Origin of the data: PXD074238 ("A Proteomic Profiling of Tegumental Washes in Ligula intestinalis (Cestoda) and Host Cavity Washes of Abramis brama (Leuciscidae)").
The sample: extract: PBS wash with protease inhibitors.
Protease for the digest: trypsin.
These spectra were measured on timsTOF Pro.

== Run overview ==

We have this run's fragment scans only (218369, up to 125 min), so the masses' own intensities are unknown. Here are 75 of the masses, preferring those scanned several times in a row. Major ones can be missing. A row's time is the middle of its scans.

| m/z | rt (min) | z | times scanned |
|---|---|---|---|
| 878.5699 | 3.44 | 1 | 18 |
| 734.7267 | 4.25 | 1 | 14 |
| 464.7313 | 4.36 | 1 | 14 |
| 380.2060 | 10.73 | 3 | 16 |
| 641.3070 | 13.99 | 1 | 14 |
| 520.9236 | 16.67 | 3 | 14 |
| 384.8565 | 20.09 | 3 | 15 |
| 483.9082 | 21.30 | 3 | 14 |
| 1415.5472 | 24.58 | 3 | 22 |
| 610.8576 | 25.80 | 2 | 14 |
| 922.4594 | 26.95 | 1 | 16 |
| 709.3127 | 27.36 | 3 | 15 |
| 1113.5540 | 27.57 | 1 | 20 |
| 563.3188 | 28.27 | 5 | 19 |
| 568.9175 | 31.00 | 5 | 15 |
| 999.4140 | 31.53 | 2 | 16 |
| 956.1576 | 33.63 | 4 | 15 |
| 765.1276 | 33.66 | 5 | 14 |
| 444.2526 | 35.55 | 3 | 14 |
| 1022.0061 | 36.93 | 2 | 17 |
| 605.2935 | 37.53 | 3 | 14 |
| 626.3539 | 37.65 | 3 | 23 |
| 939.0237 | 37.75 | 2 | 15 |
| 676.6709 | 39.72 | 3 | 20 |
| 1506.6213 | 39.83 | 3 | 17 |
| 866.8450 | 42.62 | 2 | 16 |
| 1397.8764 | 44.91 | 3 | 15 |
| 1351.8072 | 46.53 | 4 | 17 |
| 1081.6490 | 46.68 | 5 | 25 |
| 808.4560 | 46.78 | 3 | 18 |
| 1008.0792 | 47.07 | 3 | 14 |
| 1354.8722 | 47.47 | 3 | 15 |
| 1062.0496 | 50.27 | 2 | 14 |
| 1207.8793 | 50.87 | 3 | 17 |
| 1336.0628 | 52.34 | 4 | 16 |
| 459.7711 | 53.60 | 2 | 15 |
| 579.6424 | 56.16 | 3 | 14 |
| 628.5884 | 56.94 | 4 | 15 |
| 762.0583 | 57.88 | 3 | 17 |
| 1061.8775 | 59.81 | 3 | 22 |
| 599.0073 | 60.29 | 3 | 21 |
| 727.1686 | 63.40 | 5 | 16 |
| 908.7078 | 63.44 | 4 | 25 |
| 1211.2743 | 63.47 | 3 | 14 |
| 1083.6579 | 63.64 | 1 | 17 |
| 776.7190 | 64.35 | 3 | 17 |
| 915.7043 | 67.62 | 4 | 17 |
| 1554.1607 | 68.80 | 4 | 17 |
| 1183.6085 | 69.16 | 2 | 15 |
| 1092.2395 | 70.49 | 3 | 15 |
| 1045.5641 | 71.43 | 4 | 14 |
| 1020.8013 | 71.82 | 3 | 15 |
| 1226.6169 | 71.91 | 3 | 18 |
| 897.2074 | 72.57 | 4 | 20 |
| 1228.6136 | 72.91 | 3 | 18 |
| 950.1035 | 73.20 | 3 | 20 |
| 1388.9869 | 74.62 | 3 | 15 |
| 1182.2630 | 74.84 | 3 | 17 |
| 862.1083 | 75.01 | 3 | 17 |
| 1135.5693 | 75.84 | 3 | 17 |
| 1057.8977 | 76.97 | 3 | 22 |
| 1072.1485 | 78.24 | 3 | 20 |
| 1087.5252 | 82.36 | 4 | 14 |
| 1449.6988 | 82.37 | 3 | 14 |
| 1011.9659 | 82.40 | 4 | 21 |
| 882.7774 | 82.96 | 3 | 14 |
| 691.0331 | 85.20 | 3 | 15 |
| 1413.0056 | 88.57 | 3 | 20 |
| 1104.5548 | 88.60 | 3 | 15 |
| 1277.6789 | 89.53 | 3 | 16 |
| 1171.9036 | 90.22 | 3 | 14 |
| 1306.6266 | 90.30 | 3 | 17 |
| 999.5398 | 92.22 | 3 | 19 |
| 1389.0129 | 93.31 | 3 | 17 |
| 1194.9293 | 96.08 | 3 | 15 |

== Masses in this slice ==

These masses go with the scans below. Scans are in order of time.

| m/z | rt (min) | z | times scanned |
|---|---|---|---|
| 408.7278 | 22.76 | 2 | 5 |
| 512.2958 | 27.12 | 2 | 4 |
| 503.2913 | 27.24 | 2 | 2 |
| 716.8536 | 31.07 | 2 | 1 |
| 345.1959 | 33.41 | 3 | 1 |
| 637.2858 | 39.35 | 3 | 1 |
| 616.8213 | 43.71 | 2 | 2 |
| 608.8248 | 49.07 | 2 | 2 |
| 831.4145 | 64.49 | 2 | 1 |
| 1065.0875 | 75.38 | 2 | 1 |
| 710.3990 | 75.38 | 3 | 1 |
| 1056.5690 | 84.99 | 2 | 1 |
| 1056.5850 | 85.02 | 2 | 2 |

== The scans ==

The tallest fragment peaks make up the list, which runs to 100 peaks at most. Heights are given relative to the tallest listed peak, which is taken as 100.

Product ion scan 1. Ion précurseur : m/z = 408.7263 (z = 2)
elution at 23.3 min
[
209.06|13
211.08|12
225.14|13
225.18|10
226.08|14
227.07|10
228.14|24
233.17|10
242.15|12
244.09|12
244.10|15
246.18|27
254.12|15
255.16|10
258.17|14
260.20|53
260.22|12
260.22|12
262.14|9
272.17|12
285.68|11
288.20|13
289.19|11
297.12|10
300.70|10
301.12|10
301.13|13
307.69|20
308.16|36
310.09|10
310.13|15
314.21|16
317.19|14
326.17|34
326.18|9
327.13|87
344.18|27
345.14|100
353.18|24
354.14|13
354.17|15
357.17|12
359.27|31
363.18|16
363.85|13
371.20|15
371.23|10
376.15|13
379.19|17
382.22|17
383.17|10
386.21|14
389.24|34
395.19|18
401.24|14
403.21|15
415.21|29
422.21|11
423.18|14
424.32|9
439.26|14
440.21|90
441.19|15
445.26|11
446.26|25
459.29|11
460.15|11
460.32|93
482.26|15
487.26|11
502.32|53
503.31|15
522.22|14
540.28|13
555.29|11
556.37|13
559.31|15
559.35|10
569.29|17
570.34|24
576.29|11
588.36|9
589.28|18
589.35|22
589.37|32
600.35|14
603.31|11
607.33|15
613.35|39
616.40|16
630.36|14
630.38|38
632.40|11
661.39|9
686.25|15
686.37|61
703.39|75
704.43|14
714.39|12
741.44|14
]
Best hit: not identified

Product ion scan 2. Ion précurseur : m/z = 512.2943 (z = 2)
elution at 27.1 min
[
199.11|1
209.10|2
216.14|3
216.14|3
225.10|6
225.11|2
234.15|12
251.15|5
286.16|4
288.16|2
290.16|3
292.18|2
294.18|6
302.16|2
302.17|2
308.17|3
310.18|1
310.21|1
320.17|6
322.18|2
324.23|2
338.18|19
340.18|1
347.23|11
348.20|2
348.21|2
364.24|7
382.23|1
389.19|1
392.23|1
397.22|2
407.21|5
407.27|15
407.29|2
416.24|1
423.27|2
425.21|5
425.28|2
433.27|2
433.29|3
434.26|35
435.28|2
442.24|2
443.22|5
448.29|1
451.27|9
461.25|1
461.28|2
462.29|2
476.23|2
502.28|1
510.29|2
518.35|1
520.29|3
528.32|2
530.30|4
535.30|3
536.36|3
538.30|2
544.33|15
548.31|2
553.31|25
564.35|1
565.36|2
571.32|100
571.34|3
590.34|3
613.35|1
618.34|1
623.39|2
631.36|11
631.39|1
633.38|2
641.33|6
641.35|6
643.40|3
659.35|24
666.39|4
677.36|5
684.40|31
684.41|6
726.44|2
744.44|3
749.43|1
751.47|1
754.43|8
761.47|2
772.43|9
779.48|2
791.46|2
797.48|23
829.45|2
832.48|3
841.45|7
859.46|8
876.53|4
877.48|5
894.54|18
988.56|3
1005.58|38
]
Best hit: Q(deam)PLIHSLSK (prob. 0.99)
Peaks accounted for: 234.15 -> y2 | 347.23 -> y3 | 434.26 -> y4 | 571.32 -> y5 | 286.16 -> y5(2+) | 684.40 -> y6 | 797.48 -> y7 | 894.54 -> y8 | 340.18 -> b3 | 590.34 -> b5 | 677.36 -> b6 | 877.48 -> b8 | 216.14 -> y2-H2O | 553.31 -> y5-H2O | 666.39 -> y6-H2O | 779.48 -> y7-H2O | 876.53 -> y8-H2O | 209.10 -> b2-H2O | 322.18 -> b3-H2O | 659.35 -> b6-H2O | 772.43 -> b7-H2O | 859.46 -> b8-H2O | 225.10 -> internal-HS | 251.15 -> internal-IH | 320.17 -> internal-IHS-H2O | 324.23 -> internal-PLI | 338.18 -> internal-IHS | 364.24 -> internal-LIH | 425.21 -> internal-HSLS | 451.27 -> internal-LIHS

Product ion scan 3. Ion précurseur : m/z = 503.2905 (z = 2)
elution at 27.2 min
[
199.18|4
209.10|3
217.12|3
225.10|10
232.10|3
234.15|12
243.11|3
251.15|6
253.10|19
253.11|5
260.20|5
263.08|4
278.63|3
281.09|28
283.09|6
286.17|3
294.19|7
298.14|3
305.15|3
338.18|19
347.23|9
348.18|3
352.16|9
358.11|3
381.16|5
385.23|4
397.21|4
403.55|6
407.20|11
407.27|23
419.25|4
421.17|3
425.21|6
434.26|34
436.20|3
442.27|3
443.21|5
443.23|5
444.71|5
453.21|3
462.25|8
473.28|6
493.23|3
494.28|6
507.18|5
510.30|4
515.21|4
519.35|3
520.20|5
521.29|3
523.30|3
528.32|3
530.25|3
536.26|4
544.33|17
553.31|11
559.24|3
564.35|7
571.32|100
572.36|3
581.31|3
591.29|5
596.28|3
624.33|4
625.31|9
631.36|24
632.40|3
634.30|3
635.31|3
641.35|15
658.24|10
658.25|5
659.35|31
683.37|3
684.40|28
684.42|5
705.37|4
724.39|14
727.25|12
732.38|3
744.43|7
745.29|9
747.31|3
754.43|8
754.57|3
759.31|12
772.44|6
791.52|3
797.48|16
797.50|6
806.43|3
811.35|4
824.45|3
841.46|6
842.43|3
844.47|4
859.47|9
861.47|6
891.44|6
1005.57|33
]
Against scan 2, the neutral mass is about 18.01 Da lighter. Shared peaks include scan 2's y2, y3, y4, y5, y6 and y7. Moved by the same mass: scan 2's b6 to 659.35, b8 to 859.47.
Best hit: (pyro)-QPLIHSLSK (prob. 0.99)
Peaks accounted for: 234.15 -> y2 | 347.23 -> y3 | 434.26 -> y4 | 571.32 -> y5 | 684.40 -> y6 | 797.50 -> y7 | 209.10 -> b2 | 659.35 -> b6 | 772.44 -> b7 | 859.47 -> b8 | 217.12 -> y2-NH3 | 553.31 -> y5-H2O | 305.15 -> b3-NH3 | 641.35 -> b6-H2O | 754.43 -> b7-H2O | 841.46 -> b8-H2O | 842.43 -> b8-NH3 | 294.19 -> a3 | 631.36 -> a6 | 494.28 -> precursor-H2O(2+) | 338.18 -> internal-IHS | 425.21 -> internal-HSLS

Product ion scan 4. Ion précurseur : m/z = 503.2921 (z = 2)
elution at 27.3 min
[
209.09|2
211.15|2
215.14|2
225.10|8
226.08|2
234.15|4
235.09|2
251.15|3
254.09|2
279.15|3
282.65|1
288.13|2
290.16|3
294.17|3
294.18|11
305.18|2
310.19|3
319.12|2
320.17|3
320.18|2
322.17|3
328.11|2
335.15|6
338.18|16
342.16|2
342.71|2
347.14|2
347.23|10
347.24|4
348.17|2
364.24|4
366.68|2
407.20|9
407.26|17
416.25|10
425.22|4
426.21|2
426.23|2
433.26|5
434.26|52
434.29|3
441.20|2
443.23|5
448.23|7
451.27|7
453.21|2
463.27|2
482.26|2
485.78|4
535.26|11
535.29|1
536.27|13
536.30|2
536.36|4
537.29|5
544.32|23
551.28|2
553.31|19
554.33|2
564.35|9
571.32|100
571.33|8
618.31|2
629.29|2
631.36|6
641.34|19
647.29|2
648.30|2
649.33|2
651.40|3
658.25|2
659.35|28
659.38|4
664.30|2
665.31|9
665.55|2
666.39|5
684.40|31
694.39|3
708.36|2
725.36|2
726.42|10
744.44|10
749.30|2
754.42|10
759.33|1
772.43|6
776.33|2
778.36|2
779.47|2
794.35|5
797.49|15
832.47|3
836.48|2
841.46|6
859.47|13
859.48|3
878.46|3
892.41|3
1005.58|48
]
Same precursor as scan 3 and at about the same time. Recurring here: that scan's b7, b8, y2, y3, y4, y5, y6 and y7.
Best hit: (pyro)-QPLIHSLSK (prob. 0.99)
Peaks accounted for: 234.15 -> y2 | 347.23 -> y3 | 434.26 -> y4 | 571.32 -> y5 | 684.40 -> y6 | 342.71 -> y6(2+) | 797.49 -> y7 | 209.09 -> b2 | 322.17 -> b3 | 659.35 -> b6 | 772.43 -> b7 | 859.47 -> b8 | 416.25 -> y4-H2O | 553.31 -> y5-H2O | 666.39 -> y6-H2O | 779.47 -> y7-H2O | 641.34 -> b6-H2O | 754.42 -> b7-H2O | 841.46 -> b8-H2O | 294.18 -> a3 | 631.36 -> a6 | 744.44 -> a7 | 1005.58 -> precursor | 251.15 -> internal-IH | 320.17 -> internal-IHS-H2O | 338.18 -> internal-IHS | 364.24 -> internal-LIH | 451.27 -> internal-LIHS

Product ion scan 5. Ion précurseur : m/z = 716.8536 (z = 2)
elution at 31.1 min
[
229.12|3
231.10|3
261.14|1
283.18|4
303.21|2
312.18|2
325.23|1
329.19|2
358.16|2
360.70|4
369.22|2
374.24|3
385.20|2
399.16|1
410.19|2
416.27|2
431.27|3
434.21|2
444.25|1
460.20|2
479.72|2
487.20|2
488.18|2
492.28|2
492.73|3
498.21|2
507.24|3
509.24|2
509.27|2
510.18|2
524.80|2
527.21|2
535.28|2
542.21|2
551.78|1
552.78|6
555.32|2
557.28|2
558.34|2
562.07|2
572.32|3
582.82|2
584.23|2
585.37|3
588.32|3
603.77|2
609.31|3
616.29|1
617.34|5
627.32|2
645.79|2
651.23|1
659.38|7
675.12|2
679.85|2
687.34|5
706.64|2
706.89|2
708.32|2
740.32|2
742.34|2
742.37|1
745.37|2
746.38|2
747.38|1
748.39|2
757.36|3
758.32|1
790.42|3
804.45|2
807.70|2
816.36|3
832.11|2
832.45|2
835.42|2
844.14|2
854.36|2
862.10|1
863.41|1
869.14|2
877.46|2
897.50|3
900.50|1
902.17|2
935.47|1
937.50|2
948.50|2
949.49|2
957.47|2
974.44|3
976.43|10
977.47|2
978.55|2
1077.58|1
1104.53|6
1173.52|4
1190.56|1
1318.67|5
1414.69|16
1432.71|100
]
Best hit: GGTLKDDEWGNIK (prob. 0.99)
Peaks accounted for: 374.24 -> y3 | 431.27 -> y4 | 617.34 -> y5 | 746.38 -> y6 | 976.43 -> y8 | 1104.53 -> y9 | 552.78 -> y9(2+) | 609.31 -> y10(2+) | 1318.67 -> y11 | 329.19 -> b4 | 687.34 -> b7 | 816.36 -> b8 | 1173.52 -> b11 | 479.72 -> y8-H2O(2+) | 492.73 -> b9-H2O(2+) | 1432.71 -> precursor

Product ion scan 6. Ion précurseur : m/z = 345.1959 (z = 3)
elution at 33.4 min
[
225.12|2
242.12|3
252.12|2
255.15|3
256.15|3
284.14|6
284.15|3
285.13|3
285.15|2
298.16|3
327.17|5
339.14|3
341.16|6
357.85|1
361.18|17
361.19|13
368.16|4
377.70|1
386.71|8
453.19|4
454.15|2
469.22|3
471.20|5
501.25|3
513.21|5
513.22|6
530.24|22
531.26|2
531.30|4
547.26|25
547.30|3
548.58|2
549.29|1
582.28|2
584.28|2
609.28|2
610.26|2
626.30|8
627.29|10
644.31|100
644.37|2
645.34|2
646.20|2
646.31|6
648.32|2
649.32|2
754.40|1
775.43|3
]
Best hit: no reliable match

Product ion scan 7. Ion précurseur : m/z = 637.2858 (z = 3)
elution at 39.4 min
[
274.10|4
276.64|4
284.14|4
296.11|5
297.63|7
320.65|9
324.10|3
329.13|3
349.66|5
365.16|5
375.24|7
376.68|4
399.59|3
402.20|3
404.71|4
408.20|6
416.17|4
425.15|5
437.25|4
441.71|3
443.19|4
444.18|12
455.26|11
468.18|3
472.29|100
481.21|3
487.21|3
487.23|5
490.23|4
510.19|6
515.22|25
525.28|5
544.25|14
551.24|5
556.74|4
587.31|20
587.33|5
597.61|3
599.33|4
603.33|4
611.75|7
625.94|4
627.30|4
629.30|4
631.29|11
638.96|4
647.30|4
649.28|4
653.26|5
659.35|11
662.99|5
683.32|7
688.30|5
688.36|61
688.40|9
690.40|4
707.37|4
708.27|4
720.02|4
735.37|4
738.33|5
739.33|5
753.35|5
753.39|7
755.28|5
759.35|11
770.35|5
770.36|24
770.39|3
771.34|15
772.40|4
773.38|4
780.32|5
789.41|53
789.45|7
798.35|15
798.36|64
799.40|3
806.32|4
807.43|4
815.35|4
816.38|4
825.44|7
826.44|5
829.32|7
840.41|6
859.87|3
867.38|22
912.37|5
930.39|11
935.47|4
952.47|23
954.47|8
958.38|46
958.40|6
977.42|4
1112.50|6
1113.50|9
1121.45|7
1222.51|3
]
Best hit: DGDRAPWC(cam)YTTDPTVR (prob. 0.99)
Peaks accounted for: 375.24 -> y3 | 472.29 -> y4 | 587.31 -> y5 | 688.36 -> y6 | 789.41 -> y7 | 952.47 -> y8 | 1112.50 -> y9 | 444.18 -> b4 | 515.22 -> b5 | 798.36 -> b7 | 958.38 -> b8 | 1121.45 -> b9 | 611.75 -> b10(2+) | 455.26 -> y4-NH3 | 297.63 -> b6-H2O(2+) | 653.26 -> b11-H2O(2+) | 859.87 -> b15-NH3(2+) | 770.36 -> a7 | 930.39 -> a8 | 631.29 -> precursor-H2O(3+) | 284.14 -> internal-PW | 324.10 -> internal-C(cam)Y | 425.15 -> internal-C(cam)YT

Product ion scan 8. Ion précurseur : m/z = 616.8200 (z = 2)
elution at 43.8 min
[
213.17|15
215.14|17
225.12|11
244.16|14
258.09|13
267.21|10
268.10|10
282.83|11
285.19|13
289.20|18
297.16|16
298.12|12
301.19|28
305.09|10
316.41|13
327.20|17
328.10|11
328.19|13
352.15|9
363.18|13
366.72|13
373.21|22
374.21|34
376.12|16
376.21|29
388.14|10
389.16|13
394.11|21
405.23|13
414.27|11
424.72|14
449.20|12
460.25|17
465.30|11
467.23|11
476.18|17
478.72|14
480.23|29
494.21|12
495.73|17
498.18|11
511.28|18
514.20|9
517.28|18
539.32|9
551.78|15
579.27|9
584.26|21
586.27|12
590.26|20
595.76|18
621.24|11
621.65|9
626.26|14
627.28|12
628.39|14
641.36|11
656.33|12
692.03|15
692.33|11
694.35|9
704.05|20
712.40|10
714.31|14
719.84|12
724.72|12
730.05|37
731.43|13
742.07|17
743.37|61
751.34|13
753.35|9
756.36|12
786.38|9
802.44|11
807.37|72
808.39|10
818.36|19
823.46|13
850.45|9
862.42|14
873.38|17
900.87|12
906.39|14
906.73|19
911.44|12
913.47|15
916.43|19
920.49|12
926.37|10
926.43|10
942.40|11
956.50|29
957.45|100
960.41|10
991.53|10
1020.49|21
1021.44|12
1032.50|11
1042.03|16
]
Best hit: IVNVDMM(ox)LGPK (prob. 0.45); alternatively IVNVDM(ox)MLGPK (prob. 0.40); alternatively other (prob. 0.15)
The doubt is over which residue is modified.
Fragments explained for the first candidate: 244.16 -> y2 | 301.19 -> y3 | 414.27 -> y4 | 692.33 -> y6 | 807.37 -> y7 | 1020.49 -> y9 | 327.20 -> b3 | 743.37 -> y7-CH4SO

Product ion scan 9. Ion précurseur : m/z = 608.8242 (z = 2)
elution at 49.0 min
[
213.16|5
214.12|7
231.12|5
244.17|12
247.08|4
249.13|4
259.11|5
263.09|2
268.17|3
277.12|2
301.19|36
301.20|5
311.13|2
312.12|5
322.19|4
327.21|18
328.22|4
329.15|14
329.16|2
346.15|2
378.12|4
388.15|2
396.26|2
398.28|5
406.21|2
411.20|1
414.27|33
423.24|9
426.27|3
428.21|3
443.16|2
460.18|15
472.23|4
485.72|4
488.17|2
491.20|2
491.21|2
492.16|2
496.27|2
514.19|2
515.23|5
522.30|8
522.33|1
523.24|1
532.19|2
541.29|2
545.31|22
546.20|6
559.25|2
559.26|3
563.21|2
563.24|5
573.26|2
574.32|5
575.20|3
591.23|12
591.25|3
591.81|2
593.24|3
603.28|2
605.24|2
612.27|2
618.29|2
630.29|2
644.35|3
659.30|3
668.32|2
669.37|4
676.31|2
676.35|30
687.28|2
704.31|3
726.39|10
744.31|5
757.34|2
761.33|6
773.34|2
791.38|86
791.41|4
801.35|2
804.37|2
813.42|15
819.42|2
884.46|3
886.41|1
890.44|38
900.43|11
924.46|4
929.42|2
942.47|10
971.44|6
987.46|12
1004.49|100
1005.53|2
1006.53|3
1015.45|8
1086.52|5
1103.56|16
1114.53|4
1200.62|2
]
Best hit: IVNVDMMLGPK (prob. 0.99)
Peaks accounted for: 244.17 -> y2 | 301.19 -> y3 | 414.27 -> y4 | 545.31 -> y5 | 676.35 -> y6 | 791.38 -> y7 | 890.44 -> y8 | 1004.49 -> y9 | 1103.56 -> y10 | 213.16 -> b2 | 327.21 -> b3 | 426.27 -> b4 | 541.29 -> b5 | 396.26 -> y4-H2O | 987.46 -> y9-NH3 | 1086.52 -> y10-NH3 | 398.28 -> a4 | 263.09 -> internal-MM | 268.17 -> internal-LGP | 329.15 -> internal-NVD | 428.21 -> internal-VNVD | 460.18 -> internal-NVDM | 491.20 -> internal-DMML

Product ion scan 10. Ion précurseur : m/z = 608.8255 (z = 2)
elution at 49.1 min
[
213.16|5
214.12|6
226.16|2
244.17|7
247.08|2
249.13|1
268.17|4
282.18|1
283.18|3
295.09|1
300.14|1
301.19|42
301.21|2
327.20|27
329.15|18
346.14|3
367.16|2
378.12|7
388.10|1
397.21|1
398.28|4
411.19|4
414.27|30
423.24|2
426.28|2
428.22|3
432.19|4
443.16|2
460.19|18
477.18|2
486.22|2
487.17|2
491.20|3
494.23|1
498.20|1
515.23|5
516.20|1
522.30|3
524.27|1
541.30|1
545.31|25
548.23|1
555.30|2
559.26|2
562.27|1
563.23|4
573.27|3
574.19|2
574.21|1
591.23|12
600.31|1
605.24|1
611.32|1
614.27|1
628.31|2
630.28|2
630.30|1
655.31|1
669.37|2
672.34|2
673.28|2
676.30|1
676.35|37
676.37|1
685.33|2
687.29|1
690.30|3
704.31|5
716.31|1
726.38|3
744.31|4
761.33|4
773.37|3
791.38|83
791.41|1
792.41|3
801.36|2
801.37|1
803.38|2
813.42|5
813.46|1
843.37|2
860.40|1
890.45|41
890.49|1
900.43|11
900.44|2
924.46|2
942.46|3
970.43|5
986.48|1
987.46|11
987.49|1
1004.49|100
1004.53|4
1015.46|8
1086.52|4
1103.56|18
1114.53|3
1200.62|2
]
The same precursor as scan 9 and at about the same time. The peaks in common include scan 9's y3, y4, y5, y6, y7, y8, y9 and y10.
Best hit: IVNVDMMLGPK (prob. 0.99)
Peaks accounted for: 244.17 -> y2 | 301.19 -> y3 | 414.27 -> y4 | 545.31 -> y5 | 676.35 -> y6 | 791.38 -> y7 | 890.45 -> y8 | 1004.49 -> y9 | 1103.56 -> y10 | 213.16 -> b2 | 327.20 -> b3 | 426.28 -> b4 | 541.30 -> b5 | 672.34 -> b6 | 803.38 -> b7 | 283.18 -> y3-H2O | 773.37 -> y7-H2O | 986.48 -> y9-H2O | 987.46 -> y9-NH3 | 494.23 -> y9-NH3(2+) | 1086.52 -> y10-NH3 | 524.27 -> b5-NH3 | 655.31 -> b6-NH3 | 398.28 -> a4 | 600.31 -> precursor-NH3(2+) | 268.17 -> internal-LGP | 329.15 -> internal-NVD | 346.14 -> internal-VDM | 378.12 -> internal-DMM | 460.19 -> internal-NVDM | 491.20 -> internal-DMML | 987.49 -> y9-H2O+i

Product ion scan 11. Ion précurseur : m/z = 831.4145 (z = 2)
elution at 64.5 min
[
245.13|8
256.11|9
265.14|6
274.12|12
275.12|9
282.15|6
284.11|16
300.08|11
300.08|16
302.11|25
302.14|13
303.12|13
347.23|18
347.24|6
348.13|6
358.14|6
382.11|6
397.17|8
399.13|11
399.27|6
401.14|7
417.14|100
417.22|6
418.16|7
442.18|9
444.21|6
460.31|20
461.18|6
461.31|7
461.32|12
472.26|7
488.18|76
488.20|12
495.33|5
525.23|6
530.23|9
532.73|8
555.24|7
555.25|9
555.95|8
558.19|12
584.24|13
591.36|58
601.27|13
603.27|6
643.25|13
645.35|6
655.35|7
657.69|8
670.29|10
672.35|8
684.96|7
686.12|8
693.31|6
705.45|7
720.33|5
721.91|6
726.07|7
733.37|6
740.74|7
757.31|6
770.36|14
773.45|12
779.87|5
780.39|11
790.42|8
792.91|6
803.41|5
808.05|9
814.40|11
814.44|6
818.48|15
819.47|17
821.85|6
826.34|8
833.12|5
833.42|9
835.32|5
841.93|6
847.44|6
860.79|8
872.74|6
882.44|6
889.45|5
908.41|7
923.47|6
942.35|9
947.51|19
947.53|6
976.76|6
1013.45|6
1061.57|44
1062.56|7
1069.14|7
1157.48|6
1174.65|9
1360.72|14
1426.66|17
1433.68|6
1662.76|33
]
Best hit: DWDALNENIMLLSK (prob. 0.99)
Peaks accounted for: 347.23 -> y3 | 460.31 -> y4 | 591.36 -> y5 | 818.48 -> y7 | 947.53 -> y8 | 1061.57 -> y9 | 1174.65 -> y10 | 1360.72 -> y12 | 302.11 -> b2 | 417.14 -> b3 | 488.18 -> b4 | 601.27 -> b5 | 672.35 -> y12-NH3(2+) | 284.11 -> b2-H2O | 399.13 -> b3-H2O | 826.34 -> b7-H2O | 274.12 -> a2 | 358.14 -> internal-NEN

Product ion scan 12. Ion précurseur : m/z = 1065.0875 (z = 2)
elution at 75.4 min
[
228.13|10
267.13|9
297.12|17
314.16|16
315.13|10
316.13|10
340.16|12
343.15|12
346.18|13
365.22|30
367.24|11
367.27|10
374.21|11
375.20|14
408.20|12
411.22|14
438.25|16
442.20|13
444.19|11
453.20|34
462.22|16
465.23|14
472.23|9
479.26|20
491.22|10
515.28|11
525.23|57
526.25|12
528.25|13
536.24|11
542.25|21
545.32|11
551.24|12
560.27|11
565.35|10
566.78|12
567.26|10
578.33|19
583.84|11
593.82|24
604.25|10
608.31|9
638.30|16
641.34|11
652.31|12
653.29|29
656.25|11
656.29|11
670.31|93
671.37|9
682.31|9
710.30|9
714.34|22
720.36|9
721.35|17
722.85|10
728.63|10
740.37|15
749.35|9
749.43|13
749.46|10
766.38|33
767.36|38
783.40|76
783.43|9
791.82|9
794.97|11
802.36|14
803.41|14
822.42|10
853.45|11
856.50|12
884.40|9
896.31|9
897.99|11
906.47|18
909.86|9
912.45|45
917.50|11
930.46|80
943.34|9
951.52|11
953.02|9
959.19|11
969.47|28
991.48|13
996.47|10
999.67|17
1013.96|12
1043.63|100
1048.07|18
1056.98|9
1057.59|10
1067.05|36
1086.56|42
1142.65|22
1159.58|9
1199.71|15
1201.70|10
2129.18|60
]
Best hit: QVENAKLFGVPVVVAVNAFK (prob. 0.90)
Peaks accounted for: 365.22 -> y3 | 479.26 -> y4 | 578.33 -> y5 | 1043.63 -> y10 | 1199.71 -> y12 | 228.13 -> b2 | 542.25 -> b5 | 783.43 -> b7 | 453.20 -> b4-H2O | 525.23 -> b5-NH3

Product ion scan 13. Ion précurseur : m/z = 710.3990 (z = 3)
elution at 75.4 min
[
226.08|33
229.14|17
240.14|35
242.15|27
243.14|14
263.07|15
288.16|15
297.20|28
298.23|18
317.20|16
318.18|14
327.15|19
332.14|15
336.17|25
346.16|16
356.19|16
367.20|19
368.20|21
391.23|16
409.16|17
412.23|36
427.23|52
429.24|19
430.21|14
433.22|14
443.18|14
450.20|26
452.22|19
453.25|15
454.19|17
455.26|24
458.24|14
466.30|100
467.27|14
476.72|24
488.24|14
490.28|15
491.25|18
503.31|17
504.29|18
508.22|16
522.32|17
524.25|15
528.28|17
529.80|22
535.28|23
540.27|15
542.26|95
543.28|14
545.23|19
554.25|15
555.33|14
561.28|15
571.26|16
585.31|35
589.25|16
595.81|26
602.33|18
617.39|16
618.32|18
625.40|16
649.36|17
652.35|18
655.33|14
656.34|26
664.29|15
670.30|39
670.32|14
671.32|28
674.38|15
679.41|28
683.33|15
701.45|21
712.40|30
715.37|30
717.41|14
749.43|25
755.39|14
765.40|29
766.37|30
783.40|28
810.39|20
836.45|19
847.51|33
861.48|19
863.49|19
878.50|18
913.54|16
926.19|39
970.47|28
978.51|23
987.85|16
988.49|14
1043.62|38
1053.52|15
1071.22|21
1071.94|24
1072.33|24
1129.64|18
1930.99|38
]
Best hit: QVENAKLFGVPVVVAVNAFK (prob. 0.75); alternatively other (prob. 0.25)
Peaks accounted for: 240.14 -> y4(2+) | 649.36 -> y6 | 847.51 -> y8 | 1043.62 -> y10 | 522.32 -> y10(2+) | 542.26 -> b5 | 878.50 -> y17-NH3(2+) | 454.19 -> b4-NH3 | 524.25 -> b5-H2O | 652.35 -> b6-H2O

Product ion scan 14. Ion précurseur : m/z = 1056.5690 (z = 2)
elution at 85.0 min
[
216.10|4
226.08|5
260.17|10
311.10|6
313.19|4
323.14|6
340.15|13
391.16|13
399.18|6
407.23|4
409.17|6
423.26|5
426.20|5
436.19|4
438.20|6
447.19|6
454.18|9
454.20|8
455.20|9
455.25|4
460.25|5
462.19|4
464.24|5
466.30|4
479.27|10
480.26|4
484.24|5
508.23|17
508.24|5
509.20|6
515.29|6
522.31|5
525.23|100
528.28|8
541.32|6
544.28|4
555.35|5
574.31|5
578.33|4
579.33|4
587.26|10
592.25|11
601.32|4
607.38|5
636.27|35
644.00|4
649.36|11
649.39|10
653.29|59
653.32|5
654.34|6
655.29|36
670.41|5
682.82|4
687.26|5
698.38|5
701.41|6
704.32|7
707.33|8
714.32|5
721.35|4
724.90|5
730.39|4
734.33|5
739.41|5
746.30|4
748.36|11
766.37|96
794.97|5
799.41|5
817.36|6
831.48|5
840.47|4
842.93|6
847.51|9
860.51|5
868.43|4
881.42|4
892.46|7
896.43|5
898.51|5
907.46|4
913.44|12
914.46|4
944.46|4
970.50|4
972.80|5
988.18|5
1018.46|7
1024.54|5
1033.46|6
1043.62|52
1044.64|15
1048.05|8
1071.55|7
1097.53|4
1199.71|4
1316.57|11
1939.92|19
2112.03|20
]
Against scan 12, this peptide measures about 17.04 Da lighter. Recurring here: that scan's y4, y5, y10 and y12.
Best hit: (pyro)-QVENAKLFGVPVVVAVNAFK (prob. 0.90)
Peaks accounted for: 479.27 -> y4 | 578.33 -> y5 | 649.36 -> y6 | 847.51 -> y8 | 1043.62 -> y10 | 522.31 -> y10(2+) | 1199.71 -> y12 | 340.15 -> b3 | 454.20 -> b4 | 525.23 -> b5 | 653.32 -> b6 | 970.50 -> b9 | 436.19 -> b4-H2O | 466.30 -> internal-PVVVA

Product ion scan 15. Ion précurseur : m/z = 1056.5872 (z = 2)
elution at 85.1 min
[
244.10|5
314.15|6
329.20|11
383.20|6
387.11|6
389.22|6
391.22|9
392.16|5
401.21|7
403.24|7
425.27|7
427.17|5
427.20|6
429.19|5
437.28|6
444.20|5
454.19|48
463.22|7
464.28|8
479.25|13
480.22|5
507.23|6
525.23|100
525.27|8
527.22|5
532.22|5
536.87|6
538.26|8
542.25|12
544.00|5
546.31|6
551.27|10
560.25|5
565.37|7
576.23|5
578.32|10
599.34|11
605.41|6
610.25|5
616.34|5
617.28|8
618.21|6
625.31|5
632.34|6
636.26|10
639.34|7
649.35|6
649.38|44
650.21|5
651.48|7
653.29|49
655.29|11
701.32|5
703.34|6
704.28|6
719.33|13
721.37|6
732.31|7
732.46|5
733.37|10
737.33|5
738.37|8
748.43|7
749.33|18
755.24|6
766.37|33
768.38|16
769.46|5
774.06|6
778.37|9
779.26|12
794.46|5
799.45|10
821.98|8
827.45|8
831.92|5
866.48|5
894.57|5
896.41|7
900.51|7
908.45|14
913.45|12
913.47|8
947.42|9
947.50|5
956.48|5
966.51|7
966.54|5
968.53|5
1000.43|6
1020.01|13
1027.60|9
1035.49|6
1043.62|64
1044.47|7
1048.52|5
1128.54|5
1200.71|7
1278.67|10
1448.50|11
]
The same precursor as scan 14 and at about the same time. The peaks in common include that scan's b4, b5, y4, y5, y6 and y10.
Best hit: (pyro)-QVENAKLFGVPVVVAVNAFK (prob. 0.90)
Peaks accounted for: 479.25 -> y4 | 578.32 -> y5 | 649.38 -> y6 | 748.43 -> y7 | 1043.62 -> y10 | 454.19 -> b4 | 525.23 -> b5 | 913.47 -> b8 | 632.34 -> y6-NH3 | 507.23 -> b5-H2O | 565.37 -> internal-PVVVAV

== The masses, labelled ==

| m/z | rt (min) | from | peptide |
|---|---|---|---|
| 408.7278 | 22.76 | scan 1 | no label |
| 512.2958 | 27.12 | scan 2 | Q(deam)PLIHSLSK |
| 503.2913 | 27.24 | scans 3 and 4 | (pyro)-QPLIHSLSK |
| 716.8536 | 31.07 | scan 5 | GGTLKDDEWGNIK |
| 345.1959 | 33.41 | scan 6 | no label |
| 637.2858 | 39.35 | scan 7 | DGDRAPWC(cam)YTTDPTVR |
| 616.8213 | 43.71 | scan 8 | IVNVDMM(ox)LGPK (site uncertain) |
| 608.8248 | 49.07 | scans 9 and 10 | IVNVDMMLGPK |
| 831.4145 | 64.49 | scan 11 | DWDALNENIMLLSK |
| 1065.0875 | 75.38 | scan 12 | QVENAKLFGVPVVVAVNAFK |
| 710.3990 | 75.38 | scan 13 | QVENAKLFGVPVVVAVNAFK (uncertain) |
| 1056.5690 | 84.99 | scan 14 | (pyro)-QVENAKLFGVPVVVAVNAFK |
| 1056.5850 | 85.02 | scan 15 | (pyro)-QVENAKLFGVPVVVAVNAFK |